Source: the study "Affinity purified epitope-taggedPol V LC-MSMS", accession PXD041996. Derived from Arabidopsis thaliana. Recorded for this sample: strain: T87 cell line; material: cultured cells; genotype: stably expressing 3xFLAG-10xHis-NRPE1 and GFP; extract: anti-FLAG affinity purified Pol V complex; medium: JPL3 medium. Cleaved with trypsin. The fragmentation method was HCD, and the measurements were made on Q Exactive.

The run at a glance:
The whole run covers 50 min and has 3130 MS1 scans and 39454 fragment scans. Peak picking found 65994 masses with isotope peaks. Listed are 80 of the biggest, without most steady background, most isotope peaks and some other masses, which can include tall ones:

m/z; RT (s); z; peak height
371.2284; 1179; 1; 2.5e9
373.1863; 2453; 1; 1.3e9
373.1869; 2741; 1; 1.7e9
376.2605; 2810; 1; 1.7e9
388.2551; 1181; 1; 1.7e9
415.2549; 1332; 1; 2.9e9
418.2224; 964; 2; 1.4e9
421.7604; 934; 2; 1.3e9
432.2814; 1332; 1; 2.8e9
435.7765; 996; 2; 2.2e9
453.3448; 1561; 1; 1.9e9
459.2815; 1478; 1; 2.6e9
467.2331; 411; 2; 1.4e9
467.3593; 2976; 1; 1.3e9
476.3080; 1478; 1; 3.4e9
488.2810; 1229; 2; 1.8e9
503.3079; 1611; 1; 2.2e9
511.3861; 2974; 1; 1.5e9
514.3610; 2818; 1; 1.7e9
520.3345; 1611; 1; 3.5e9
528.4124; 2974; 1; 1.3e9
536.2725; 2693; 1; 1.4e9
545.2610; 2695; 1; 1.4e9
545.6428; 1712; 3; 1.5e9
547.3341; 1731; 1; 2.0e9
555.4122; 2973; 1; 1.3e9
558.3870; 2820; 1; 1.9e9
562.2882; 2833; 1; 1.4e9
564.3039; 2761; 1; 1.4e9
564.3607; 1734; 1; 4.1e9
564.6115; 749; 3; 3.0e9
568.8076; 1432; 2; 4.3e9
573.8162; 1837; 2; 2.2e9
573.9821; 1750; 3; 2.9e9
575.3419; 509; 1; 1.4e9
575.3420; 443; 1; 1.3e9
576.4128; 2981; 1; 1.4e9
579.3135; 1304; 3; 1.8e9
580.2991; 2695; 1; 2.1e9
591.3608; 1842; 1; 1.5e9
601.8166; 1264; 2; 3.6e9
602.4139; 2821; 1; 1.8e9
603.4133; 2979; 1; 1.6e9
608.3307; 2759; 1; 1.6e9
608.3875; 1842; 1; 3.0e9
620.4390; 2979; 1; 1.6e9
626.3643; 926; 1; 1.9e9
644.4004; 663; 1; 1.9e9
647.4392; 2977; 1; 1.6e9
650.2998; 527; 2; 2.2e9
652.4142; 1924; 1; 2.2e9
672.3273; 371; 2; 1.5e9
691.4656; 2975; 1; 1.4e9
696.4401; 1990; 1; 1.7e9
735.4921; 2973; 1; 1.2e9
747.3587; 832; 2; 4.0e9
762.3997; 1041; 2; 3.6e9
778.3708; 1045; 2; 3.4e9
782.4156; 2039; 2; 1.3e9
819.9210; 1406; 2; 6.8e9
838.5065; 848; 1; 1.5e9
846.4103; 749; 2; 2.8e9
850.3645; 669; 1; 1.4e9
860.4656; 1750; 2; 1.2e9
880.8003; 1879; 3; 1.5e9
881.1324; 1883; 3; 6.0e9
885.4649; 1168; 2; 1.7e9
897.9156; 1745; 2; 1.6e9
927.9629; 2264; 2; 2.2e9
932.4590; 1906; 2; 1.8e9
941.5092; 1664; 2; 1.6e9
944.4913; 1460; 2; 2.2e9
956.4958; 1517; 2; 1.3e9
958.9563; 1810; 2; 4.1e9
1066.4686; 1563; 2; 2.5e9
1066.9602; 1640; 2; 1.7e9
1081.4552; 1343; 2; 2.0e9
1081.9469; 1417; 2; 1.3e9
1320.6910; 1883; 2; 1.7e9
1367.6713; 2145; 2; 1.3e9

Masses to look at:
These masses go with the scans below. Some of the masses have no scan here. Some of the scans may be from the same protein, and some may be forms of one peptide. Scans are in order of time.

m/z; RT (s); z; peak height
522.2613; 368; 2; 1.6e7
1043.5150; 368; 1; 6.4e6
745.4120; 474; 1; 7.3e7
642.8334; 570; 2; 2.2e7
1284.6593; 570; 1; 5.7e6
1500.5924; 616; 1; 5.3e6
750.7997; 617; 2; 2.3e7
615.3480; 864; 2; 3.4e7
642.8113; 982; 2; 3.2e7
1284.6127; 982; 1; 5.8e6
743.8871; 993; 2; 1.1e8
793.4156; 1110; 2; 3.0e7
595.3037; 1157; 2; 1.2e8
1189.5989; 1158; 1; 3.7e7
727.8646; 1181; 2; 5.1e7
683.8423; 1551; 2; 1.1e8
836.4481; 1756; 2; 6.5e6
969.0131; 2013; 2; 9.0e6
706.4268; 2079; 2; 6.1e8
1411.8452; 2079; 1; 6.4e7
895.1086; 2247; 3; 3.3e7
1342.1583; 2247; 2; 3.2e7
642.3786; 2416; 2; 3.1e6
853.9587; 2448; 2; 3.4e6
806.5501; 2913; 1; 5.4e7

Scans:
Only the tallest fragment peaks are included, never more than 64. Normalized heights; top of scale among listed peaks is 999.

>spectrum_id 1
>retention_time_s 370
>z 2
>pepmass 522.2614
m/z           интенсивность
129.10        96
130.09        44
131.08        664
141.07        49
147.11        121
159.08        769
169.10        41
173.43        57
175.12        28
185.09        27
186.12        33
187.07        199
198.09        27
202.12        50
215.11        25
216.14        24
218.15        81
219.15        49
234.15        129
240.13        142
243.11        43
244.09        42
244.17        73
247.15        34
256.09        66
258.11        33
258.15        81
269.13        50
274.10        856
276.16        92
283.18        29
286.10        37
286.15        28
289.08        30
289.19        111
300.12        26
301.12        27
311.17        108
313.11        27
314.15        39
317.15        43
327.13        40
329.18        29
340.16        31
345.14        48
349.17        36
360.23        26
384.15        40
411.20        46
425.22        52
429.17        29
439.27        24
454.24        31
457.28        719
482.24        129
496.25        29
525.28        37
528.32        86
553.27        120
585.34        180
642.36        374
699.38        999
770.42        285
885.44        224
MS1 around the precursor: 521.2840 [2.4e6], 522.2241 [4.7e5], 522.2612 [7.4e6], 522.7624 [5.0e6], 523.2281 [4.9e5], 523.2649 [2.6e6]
Leading candidate: SADAGGGAPAAAK (prob. 99%)
What each peak is:
129.10	y1-H2O
130.09	y1-NH3
131.08	a2
141.07	b2-H2O
147.11	y1
159.08	b2
169.10	int. AP
187.07	int. AD
218.15	y2
240.13	int. APA
243.11	int. AGGG
244.09	int. DAG
256.09	b3-H2O
258.11	int. ADA
274.10	b3
289.19	y3
301.12	int. DAGG
311.17	int. APAA
317.15	a4
327.13	b4-H2O
345.14	b4
360.23	y4
384.15	b5-H2O
457.28	y5
528.32	y6
585.34	y7
642.36	y8
699.38	y9
770.42	y10
885.44	y11

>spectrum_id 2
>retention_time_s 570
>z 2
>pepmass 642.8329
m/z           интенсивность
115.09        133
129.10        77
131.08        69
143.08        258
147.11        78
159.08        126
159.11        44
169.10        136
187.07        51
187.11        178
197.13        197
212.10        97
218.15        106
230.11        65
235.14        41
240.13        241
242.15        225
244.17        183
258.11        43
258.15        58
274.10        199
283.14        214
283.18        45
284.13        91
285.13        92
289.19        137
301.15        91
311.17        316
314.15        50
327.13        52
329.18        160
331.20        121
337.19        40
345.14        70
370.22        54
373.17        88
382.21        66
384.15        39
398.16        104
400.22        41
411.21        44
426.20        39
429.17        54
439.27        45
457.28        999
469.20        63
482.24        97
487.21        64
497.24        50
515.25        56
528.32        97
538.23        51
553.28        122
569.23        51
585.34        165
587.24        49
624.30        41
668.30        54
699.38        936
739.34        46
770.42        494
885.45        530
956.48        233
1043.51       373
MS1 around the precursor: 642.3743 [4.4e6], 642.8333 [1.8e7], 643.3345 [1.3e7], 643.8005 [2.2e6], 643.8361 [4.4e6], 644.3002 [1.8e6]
Relative to scan 1, the neutral mass is about 241.14 Da heavier. Recurring here: scan 1's y2, y3, y5, y6, y7, y9, y10 and y11. Moved by the same mass: scan 1's b2 to 400.22 (b5 here), b3 to 515.25 (b6 here).
Leading candidate: AAVSADAGGGAPAAAK (prob. 99%)
What each peak is:
115.09	a2
129.10	y1-H2O
131.08	int. SA-CO
143.08	b2
147.11	y1
159.08	int. SA
159.11	int. VS-CO
169.10	int. AP
187.07	int. AD
187.11	int. VS
218.15	y2
240.13	int. APA
242.15	b3
258.11	int. ADA
258.15	int. AVS
274.10	int. SAD
283.14	int. GGAP
289.19	y3
311.17	b4-H2O
329.18	b4
345.14	int. SADA
373.17	int. VSAD
382.21	b5-H2O
400.22	b5
457.28	y5
497.24	b6-H2O
515.25	b6
528.32	y6
585.34	y7
699.38	y9
739.34	b10-H2O
770.42	y10
885.45	y11
956.48	y12
1043.51	y13

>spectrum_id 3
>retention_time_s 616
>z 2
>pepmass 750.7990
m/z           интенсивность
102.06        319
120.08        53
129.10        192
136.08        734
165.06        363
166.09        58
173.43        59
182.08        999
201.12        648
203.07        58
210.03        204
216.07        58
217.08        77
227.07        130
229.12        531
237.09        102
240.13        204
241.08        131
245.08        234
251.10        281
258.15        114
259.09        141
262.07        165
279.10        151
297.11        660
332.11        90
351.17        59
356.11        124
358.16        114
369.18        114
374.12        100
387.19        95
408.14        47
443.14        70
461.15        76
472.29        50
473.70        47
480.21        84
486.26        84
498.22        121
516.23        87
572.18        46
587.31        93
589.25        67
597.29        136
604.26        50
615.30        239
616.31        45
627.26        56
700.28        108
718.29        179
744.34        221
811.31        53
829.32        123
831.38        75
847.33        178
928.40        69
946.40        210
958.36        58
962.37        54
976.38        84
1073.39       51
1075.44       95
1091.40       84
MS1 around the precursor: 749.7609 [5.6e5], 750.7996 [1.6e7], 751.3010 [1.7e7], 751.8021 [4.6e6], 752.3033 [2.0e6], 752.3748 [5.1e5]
Leading candidate: VEEKEESDEEDY (prob. 99%)
What each peak is:
102.06	immonium E
136.08	immonium Y
182.08	y1
201.12	a2
203.07	int. SD
217.08	int. ES
227.07	int. DE-H2O
229.12	b2
240.13	int. EK-H2O
241.08	int. EE-H2O
245.08	int. DE
258.15	int. EK
259.09	int. EE
279.10	y2-H2O
297.11	y2
332.11	int. ESD
356.11	int. DEE-H2O
358.16	b3
369.18	int. EEK-H2O
374.12	int. DEE
387.19	int. EEK
408.14	y3-H2O
461.15	int. EESD
473.70	b8(2+)
486.26	b4
516.23	int. EEKE
587.31	a5
597.29	b5-H2O
615.30	b5
744.34	b6
831.38	b7
928.40	b8-H2O
946.40	b8
1075.44	b9

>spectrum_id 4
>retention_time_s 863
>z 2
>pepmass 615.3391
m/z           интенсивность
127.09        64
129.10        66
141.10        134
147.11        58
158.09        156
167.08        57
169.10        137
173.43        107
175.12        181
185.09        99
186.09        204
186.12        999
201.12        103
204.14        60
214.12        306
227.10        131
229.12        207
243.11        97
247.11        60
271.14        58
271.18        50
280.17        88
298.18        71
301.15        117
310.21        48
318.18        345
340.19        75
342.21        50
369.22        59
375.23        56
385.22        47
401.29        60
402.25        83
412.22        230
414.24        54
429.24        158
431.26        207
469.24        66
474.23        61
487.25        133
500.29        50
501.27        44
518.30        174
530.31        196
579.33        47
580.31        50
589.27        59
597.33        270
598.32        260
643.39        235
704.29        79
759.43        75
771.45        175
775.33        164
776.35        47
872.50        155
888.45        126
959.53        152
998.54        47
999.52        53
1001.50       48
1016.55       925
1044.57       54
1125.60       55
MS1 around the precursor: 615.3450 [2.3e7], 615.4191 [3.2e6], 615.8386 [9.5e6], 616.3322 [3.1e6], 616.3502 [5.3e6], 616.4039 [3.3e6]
Leading candidate: NVGSTQLQNIR (prob. 90%)
What each peak is:
158.09	y1-NH3
175.12	y1
186.12	a2
214.12	b2
243.11	int. QN
271.14	b3
271.18	y2-NH3
402.25	y3
530.31	y4
643.39	y5
771.45	y6
872.50	y7
959.53	y8
998.54	y9-H2O
999.52	y9-NH3
1016.55	y9

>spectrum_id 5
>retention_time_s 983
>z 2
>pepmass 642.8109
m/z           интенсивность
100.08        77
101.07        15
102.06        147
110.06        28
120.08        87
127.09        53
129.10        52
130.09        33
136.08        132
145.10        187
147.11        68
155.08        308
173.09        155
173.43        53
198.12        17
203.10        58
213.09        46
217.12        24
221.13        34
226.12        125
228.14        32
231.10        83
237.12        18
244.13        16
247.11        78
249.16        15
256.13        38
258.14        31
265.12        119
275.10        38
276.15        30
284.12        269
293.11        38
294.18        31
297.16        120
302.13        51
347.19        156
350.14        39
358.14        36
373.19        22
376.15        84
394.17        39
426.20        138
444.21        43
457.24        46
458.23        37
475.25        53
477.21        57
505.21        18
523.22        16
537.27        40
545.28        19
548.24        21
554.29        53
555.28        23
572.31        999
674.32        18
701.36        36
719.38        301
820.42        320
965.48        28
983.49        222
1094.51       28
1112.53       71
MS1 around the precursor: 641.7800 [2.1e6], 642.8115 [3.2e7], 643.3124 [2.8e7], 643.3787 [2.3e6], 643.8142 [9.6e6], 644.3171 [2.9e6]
Leading candidate: ATEYTFPQAEK (prob. 99%)
What each peak is:
101.07	immonium Q
102.06	immonium E
120.08	immonium F
129.10	y1-H2O
130.09	y1-NH3
136.08	immonium Y
145.10	a2
147.11	y1
155.08	b2-H2O
173.09	b2
198.12	int. PQ-CO
203.10	int. TE-CO
213.09	int. TE-H2O
226.12	int. PQ
231.10	int. TE
237.12	int. YT-CO
247.11	int. YT-H2O
258.14	y2-H2O
265.12	int. YT
275.10	int. EY-H2O
276.15	y2
284.12	b3-H2O
293.11	int. EY
297.16	int. PQA
302.13	b3
347.19	y3
373.19	int. FPQ
426.20	int. PQAE
457.24	y4-H2O
458.23	y4-NH3
475.25	y4
554.29	y5-H2O
555.28	y5-NH3
572.31	y5
701.36	y6-H2O
719.38	y6
820.42	y7
965.48	y8-H2O
983.49	y8
1094.51	y9-H2O
1112.53	y9

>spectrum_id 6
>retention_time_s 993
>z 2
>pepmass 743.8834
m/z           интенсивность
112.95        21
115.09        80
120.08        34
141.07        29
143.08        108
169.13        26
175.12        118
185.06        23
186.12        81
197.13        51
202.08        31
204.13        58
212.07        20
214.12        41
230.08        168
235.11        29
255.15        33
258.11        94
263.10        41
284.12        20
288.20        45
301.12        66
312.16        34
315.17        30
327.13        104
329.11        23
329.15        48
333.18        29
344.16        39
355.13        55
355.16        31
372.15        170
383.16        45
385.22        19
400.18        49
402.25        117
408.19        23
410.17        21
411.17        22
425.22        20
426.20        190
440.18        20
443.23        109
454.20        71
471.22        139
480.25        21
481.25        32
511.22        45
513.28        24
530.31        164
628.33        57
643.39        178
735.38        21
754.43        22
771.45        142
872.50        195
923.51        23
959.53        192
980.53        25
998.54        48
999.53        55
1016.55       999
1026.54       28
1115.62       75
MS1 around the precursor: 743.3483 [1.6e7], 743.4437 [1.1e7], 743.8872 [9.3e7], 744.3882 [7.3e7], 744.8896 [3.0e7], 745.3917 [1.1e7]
Relative to scan 4, this peptide measures about 257.09 Da heavier. Shared peaks include that scan's y1, y3, y4, y5, y6, y7, y8 and y9.
Leading candidate: AADNVGSTQLQNIR (prob. 99%)
What each peak is:
115.09	a2
143.08	b2
175.12	y1
186.12	int. NV-CO
202.08	int. DN-CO
214.12	int. NV
230.08	int. DN
258.11	b3
288.20	y2
301.12	int. ADN
329.15	int. DNV
344.16	a4
355.13	b4-NH3
372.15	b4
385.22	y3-NH3
400.18	int. ADNV
402.25	y3
443.23	a5
454.20	b5-NH3
471.22	b5
511.22	b6-NH3
513.28	y4-NH3
530.31	y4
643.39	y5
735.38	precursor-NH3(2+)
754.43	y6-NH3
771.45	y6
872.50	y7
959.53	y8
998.54	y9-H2O
999.53	y9-NH3
1016.55	y9
1115.62	y10

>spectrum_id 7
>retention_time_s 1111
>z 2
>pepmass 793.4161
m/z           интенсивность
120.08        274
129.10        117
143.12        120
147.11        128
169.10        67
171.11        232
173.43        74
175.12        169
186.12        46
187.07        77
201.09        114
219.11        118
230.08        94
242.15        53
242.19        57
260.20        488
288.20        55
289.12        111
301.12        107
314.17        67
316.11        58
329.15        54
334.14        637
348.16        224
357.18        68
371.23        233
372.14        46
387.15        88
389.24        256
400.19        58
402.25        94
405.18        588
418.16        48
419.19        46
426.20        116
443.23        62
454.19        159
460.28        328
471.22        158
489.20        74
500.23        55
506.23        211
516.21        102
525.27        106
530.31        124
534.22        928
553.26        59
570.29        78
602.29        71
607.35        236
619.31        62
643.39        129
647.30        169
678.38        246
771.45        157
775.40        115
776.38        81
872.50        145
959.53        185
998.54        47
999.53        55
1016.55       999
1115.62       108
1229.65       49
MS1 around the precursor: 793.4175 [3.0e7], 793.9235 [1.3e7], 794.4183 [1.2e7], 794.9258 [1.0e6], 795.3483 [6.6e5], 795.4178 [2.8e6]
Compared with scan 6, the neutral mass is about 99.07 Da heavier. Shared peaks include scan 6's y3, y4, y5, y6, y7, y8, y9 and y10. Moved by the same mass: scan 6's b2 to 242.15 (b3 here), b3 to 357.18 (b4 here), b4 to 471.22 (b5 here), b5 to 570.29 (b6 here).
Leading candidate: VAADNVGSTQLQNIR (prob. 90%)
What each peak is:
143.12	a2
171.11	b2
175.12	y1
242.15	b3
288.20	y2
301.12	int. ADN
329.15	int. DNV
357.18	b4
400.19	int. ADNV
402.25	y3
443.23	a5
454.19	b5-NH3
471.22	b5
530.31	y4
553.26	b6-NH3
570.29	b6
643.39	y5
771.45	y6
872.50	y7
959.53	y8
998.54	y9-H2O
999.53	y9-NH3
1016.55	y9
1115.62	y10

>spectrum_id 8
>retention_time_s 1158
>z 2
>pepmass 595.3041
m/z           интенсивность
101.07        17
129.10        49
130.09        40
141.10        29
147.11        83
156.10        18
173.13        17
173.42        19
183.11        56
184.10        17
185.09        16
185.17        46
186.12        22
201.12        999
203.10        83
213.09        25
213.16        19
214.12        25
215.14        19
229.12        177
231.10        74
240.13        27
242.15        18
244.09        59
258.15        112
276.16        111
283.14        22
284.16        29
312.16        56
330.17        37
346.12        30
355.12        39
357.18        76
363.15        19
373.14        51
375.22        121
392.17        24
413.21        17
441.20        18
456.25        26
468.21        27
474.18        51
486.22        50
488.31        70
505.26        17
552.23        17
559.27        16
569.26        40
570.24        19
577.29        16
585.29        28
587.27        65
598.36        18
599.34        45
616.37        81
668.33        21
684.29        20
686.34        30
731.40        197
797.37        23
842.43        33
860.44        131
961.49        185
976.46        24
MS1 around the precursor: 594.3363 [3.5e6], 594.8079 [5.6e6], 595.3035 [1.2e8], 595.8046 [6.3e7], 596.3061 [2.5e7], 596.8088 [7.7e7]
Leading candidate: DLTEDQLVEK (prob. 99%)
What each peak is:
101.07	immonium Q
129.10	y1-H2O
130.09	y1-NH3
147.11	y1
185.17	int. LV-CO
201.12	a2
203.10	int. TE-CO
213.09	int. TE-H2O
213.16	int. LV
215.14	int. LT
229.12	b2
231.10	int. TE
242.15	int. QL
244.09	int. DQ
258.15	y2-H2O
276.16	y2
312.16	b3-H2O
330.17	b3
346.12	int. TED
355.12	int. EDQ-H2O
357.18	int. DQL
373.14	int. EDQ
375.22	y3
441.20	b4-H2O
456.25	int. DQLV
474.18	int. TEDQ
486.22	int. EDQL
488.31	y4
598.36	y5-H2O
599.34	y5-NH3
616.37	y5
684.29	b6-H2O
731.40	y6
797.37	b7-H2O
842.43	y7-H2O
860.44	y7
961.49	y8

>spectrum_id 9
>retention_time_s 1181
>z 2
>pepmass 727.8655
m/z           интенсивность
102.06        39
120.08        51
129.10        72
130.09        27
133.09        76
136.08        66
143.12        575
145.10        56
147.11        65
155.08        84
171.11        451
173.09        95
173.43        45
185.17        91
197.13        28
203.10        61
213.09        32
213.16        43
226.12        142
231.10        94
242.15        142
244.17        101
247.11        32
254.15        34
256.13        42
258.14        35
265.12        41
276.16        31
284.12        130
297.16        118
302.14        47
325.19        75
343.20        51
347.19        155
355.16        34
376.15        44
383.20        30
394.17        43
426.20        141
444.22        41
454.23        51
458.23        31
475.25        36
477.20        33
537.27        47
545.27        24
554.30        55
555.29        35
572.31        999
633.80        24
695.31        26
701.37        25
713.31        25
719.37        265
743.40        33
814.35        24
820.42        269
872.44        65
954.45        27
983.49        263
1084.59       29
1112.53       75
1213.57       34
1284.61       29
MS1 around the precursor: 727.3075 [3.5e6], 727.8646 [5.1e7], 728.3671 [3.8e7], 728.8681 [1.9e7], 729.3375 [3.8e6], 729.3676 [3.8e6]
Against scan 5, the neutral mass is about 170.11 Da heavier. The peaks in common include that scan's y2, y3, y4, y5, y6, y7, y8 and y9. Shifted by that mass: scan 5's b2 to 343.20 (b4 here).
Leading candidate: AVATEYTFPQAEK (prob. 99%)
What each peak is:
102.06	immonium E
120.08	immonium F
129.10	y1-H2O
130.09	y1-NH3
136.08	immonium Y
143.12	a2
145.10	int. AT-CO
147.11	y1
155.08	int. AT-H2O
171.11	b2
173.09	int. AT
203.10	int. TE-CO
213.09	int. TE-H2O
226.12	int. PQ
231.10	int. TE
242.15	b3
247.11	int. YT-H2O
258.14	y2-H2O
265.12	int. YT
276.16	y2
284.12	int. ATE-H2O
297.16	int. PQA
302.14	int. ATE
325.19	b4-H2O
343.20	b4
347.19	y3
426.20	int. PQAE
454.23	b5-H2O
458.23	y4-NH3
475.25	y4
554.30	y5-H2O
572.31	y5
633.80	y11-H2O(2+)
701.37	y6-H2O
719.37	y6
820.42	y7
983.49	y8
1112.53	y9
1213.57	y10
1284.61	y11

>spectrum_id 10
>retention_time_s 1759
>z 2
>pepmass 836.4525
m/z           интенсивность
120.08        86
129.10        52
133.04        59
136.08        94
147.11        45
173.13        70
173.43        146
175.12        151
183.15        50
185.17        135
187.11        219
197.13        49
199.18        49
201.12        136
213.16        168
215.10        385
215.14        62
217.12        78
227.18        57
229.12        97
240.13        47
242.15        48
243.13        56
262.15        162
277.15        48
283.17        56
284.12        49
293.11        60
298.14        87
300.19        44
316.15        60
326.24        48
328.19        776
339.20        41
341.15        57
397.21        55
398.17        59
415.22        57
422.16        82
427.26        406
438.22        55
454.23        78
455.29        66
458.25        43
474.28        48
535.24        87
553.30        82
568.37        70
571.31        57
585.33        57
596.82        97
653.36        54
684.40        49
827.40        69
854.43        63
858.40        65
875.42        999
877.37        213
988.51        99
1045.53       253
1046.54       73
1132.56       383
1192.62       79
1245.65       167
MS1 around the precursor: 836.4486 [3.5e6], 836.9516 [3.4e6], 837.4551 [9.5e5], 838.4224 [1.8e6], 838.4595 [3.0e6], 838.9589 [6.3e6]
Leading candidate: DVIVISGLPANTSTER (prob. 99%)
What each peak is:
173.13	int. IS-CO
175.12	y1
185.17	int. VI-CO
187.11	a2
201.12	int. IS
213.16	int. VI
215.10	b2
300.19	a3
326.24	int. IVI
328.19	b3
339.20	int. GLPA
427.26	b4
438.22	y8(2+)
684.40	b7
858.40	y8-NH3
875.42	y8
988.51	y9
1045.53	y10
1132.56	y11
1245.65	y12

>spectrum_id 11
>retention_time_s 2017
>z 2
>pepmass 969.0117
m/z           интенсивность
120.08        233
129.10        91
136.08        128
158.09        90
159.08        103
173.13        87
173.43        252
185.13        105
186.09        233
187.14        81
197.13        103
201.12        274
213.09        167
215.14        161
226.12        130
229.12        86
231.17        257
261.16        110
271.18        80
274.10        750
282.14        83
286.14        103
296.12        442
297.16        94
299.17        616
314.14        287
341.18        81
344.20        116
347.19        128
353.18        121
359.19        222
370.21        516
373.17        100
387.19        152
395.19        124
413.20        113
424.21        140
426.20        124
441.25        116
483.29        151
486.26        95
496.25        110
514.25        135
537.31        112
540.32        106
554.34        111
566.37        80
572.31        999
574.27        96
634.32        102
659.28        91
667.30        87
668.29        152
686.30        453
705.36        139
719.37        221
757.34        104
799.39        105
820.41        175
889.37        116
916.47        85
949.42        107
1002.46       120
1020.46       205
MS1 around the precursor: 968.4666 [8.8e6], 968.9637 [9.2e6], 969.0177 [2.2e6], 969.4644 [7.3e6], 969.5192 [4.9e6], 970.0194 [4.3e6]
Against scan 9, this peptide measures about 482.29 Da heavier. Shared peaks include scan 9's y3, y5, y6 and y7.
Leading candidate: NALAIAVATEYTFPQAEK (prob. 99%)
What each peak is:
120.08	immonium F
129.10	y1-H2O
136.08	immonium Y
158.09	a2
186.09	b2
271.18	a3
282.14	b3-NH3
297.16	int. PQA
299.17	b3
347.19	y3
353.18	b4-NH3
370.21	b4
426.20	int. PQAE
483.29	b5
537.31	b6-NH3
554.34	b6
572.31	y5
719.37	y6
820.41	y7

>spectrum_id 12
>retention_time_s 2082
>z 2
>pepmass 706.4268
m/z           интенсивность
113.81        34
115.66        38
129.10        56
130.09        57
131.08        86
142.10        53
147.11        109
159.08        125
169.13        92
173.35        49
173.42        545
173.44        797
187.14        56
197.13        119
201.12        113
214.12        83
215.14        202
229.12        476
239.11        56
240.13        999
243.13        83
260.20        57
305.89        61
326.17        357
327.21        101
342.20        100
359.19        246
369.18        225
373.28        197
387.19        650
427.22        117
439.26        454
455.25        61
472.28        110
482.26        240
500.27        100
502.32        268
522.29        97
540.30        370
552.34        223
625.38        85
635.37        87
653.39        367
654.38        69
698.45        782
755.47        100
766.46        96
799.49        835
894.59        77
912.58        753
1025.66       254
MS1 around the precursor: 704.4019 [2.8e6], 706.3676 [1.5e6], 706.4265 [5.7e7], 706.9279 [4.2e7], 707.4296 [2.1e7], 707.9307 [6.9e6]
Leading candidate: GTVEIITPVELIK (prob. 99%)
What each peak is:
129.10	y1-H2O
130.09	y1-NH3
131.08	a2
147.11	y1
159.08	b2
169.13	int. PV-CO
187.14	int. IT-CO
197.13	int. PV
201.12	int. TV
215.14	int. IT
229.12	int. VE
240.13	b3-H2O
243.13	int. EI
260.20	y2
326.17	int. PVE
342.20	int. VEI
359.19	a4
369.18	b4-H2O
373.28	y3
387.19	b4
427.22	int. TPVE
439.26	int. PVEL
472.28	a5
482.26	b5-H2O
500.27	b5
502.32	y4
552.34	int. PVELI
698.45	y6
799.49	y7
912.58	y8
1025.66	y9

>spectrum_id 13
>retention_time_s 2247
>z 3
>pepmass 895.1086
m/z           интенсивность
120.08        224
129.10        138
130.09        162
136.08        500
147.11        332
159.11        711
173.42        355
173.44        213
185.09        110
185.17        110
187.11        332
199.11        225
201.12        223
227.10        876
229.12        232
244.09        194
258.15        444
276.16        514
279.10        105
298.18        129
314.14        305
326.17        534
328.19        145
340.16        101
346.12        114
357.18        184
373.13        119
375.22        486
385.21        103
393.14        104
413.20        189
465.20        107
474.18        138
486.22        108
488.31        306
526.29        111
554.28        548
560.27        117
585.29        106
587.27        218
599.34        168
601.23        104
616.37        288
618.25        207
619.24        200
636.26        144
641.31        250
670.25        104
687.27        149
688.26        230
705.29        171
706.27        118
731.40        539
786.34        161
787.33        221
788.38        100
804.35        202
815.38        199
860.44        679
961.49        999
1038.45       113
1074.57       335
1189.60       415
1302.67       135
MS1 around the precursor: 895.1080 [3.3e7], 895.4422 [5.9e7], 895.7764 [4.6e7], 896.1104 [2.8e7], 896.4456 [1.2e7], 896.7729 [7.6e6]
Against scan 8, this peptide measures about 1493.71 Da heavier. The peaks in common include scan 8's y1, y2, y3, y4, y5, y6, y7 and y8.
Leading candidate: SVYDNGSVFSPEVLDLTEDQLVEK (prob. 99%)
What each peak is:
120.08	immonium F
129.10	y1-H2O
130.09	y1-NH3
136.08	immonium Y
147.11	y1
159.11	a2
185.09	int. SP
187.11	b2
199.11	int. PE-CO
201.12	int. EV-CO
227.10	int. PE
229.12	int. EV
244.09	int. DQ
258.15	y2-H2O
276.16	y2
279.10	int. YD
314.14	int. SPE
326.17	int. PEV
328.19	int. VLD
346.12	int. TED
357.18	int. DQL
373.13	int. EDQ
375.22	y3
393.14	int. YDN
413.20	int. SPEV
465.20	b4
486.22	int. EDQL
488.31	y4
554.28	int. PEVLD
599.34	y5-NH3
616.37	y5
618.25	b6-H2O
619.24	b6-NH3
636.26	b6
705.29	b7-H2O
706.27	b7-NH3
731.40	y6
804.35	b8-H2O
860.44	y7
961.49	y8
1038.45	b10-H2O
1074.57	y9
1189.60	y10
1302.67	y11

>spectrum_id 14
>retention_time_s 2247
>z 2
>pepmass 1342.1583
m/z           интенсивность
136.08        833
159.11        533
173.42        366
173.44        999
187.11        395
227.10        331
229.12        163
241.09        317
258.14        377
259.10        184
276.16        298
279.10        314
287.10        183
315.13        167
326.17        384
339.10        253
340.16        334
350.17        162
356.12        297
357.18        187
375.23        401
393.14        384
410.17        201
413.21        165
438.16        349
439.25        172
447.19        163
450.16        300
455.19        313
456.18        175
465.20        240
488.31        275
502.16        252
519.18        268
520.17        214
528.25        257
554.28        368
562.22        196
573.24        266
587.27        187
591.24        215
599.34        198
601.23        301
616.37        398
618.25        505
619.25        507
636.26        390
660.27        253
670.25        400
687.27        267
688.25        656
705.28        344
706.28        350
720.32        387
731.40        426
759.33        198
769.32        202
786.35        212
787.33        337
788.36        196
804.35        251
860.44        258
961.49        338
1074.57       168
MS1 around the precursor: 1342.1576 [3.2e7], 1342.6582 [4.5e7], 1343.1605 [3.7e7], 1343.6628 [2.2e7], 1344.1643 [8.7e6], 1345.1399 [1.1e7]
The same neutral mass as scan 13, at another charge and at about the same time. Recurring here: that scan's y2, y3, y4, y5, y6, y7, y8 and y9.
Leading candidate: SVYDNGSVFSPEVLDLTEDQLVEK (prob. 99%)
What each peak is:
136.08	immonium Y
159.11	a2
187.11	b2
227.10	int. PE
229.12	int. EV
241.09	int. NGS-H2O
258.14	y2-H2O
259.10	int. NGS
276.16	y2
279.10	int. YD
287.10	int. DNG
326.17	int. PEV
350.17	b3
357.18	int. DQL
375.23	y3
393.14	int. YDN
413.21	int. SPEV
439.25	int. PEVL
447.19	b4-H2O
450.16	int. YDNG
465.20	b4
488.31	y4
554.28	int. PEVLD
562.22	b5-NH3
599.34	y5-NH3
616.37	y5
618.25	b6-H2O
636.26	b6
705.28	b7-H2O
706.28	b7-NH3
731.40	y6
804.35	b8-H2O
860.44	y7
961.49	y8
1074.57	y9

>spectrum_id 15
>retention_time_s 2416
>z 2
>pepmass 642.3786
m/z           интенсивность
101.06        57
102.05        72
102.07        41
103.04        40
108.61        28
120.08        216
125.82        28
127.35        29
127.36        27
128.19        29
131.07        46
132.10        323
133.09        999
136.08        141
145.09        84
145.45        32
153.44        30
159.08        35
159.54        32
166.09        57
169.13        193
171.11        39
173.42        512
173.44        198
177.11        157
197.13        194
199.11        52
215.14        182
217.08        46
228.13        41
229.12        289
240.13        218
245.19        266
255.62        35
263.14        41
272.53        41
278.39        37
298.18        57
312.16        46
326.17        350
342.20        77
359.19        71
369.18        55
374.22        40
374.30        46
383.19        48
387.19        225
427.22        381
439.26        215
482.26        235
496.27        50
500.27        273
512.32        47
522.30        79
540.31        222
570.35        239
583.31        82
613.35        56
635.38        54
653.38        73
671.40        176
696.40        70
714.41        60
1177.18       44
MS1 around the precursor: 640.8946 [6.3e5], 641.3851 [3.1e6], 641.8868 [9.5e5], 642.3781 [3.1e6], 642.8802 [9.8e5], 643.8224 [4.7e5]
Against scan 12, this peptide measures about 128.10 Da lighter. Shared peaks include scan 12's b2, b4 and b5. Shifted by that mass: that scan's y2 to 132.10 (y1 here), y3 to 245.19 (y2 here), y4 to 374.22 (y3 here), y6 to 570.35 (y5 here), y7 to 671.40 (y6 here).
Leading candidate: GTVEIITPVELI (prob. 99%)
What each peak is:
102.05	immonium E
132.10	y1
159.08	b2
240.13	b3-H2O
245.19	y2
298.18	int. TPV
326.17	int. PVE
342.20	int. VEI
359.19	a4
369.18	b4-H2O
374.22	y3
387.19	b4
427.22	int. TPVE
439.26	int. PVEL
482.26	b5-H2O
500.27	b5
570.35	y5
613.35	b6
653.38	y6-H2O
671.40	y6
696.40	b7-H2O
714.41	b7

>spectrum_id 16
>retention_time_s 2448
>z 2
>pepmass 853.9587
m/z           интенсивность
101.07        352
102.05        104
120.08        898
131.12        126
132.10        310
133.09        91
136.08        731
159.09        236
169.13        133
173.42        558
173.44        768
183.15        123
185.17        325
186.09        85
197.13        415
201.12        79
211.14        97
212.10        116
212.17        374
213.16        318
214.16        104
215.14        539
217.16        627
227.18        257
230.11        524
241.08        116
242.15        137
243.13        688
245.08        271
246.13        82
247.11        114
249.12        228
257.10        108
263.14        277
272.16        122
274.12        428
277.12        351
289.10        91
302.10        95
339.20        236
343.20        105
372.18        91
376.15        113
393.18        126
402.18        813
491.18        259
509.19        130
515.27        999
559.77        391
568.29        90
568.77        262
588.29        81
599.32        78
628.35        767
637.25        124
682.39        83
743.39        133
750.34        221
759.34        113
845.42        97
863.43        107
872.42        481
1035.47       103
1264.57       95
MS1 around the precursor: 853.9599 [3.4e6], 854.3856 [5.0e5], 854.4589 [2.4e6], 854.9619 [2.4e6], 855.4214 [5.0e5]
Leading candidate: LC[Carbamidomethyl]QLIDEYTQILVV (prob. 50%); else IC[Carbamidomethyl]QLIDEYTQILVV (prob. 50%)
I/L variants: identical fragment masses.
What each peak is (top candidate):
101.07	immonium Q
102.05	immonium E
136.08	immonium Y
217.16	y2
246.13	a2
274.12	b2
343.20	int. TQI
393.18	int. YTQ
402.18	b3
509.19	int. DEYT
515.27	b4
628.35	b5
743.39	b6
872.42	b7
1035.47	b8
1264.57	b10

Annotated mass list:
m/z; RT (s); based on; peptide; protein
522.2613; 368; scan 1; SADAGGGAPAAAK; RPP0B
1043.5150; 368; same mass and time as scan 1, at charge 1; SADAGGGAPAAAK; RPP0B
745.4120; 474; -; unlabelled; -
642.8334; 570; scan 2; AAVSADAGGGAPAAAK; RPP0B
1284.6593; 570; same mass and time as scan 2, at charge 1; AAVSADAGGGAPAAAK; RPP0B
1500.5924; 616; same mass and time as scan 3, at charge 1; VEEKEESDEEDY; RPP0B
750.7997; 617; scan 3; VEEKEESDEEDY; RPP0B
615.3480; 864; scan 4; NVGSTQLQNIR; RPP0B (or a close relative)
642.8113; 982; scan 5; ATEYTFPQAEK; RPP0B
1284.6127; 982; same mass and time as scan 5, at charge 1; ATEYTFPQAEK; RPP0B
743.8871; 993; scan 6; AADNVGSTQLQNIR; RPP0B (or a close relative)
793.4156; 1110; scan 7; VAADNVGSTQLQNIR; RPP0B (or a close relative)
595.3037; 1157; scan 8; DLTEDQLVEK; RPP0B (or a close relative)
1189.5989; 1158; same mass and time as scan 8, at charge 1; DLTEDQLVEK; RPP0B (or a close relative)
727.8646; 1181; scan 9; AVATEYTFPQAEK; RPP0B
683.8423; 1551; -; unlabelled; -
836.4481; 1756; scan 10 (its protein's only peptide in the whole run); DVIVISGLPANTSTER; PYR1 (rests on one peptide)
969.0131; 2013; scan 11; NALAIAVATEYTFPQAEK; RPP0B
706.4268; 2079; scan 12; GTVEIITPVELIK; RPP0B (or a close relative)
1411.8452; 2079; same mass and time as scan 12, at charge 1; GTVEIITPVELIK; RPP0B (or a close relative)
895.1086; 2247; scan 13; SVYDNGSVFSPEVLDLTEDQLVEK; RPP0B (or a close relative)
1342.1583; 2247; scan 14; SVYDNGSVFSPEVLDLTEDQLVEK; RPP0B (or a close relative)
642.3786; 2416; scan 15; GTVEIITPVELI; RPP0B (or a close relative)
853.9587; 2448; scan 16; LC[Carbamidomethyl]QLIDEYTQILVV (I or L uncertain); RPP0B (or a close relative)
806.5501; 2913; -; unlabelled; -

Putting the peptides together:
- Scans 1, 2, 3, 4, 5, 6, 7, 8, 9, 11, 12, 13, 14, 15 and 16: 14 peptides of Large ribosomal subunit protein uL10y (RPP0B, Q42112). These scans cover residues 17-44, 152-164, 193-216, 249-266 and 283-310 of its 320 residues. 8 of the peptides could also come from a close relative.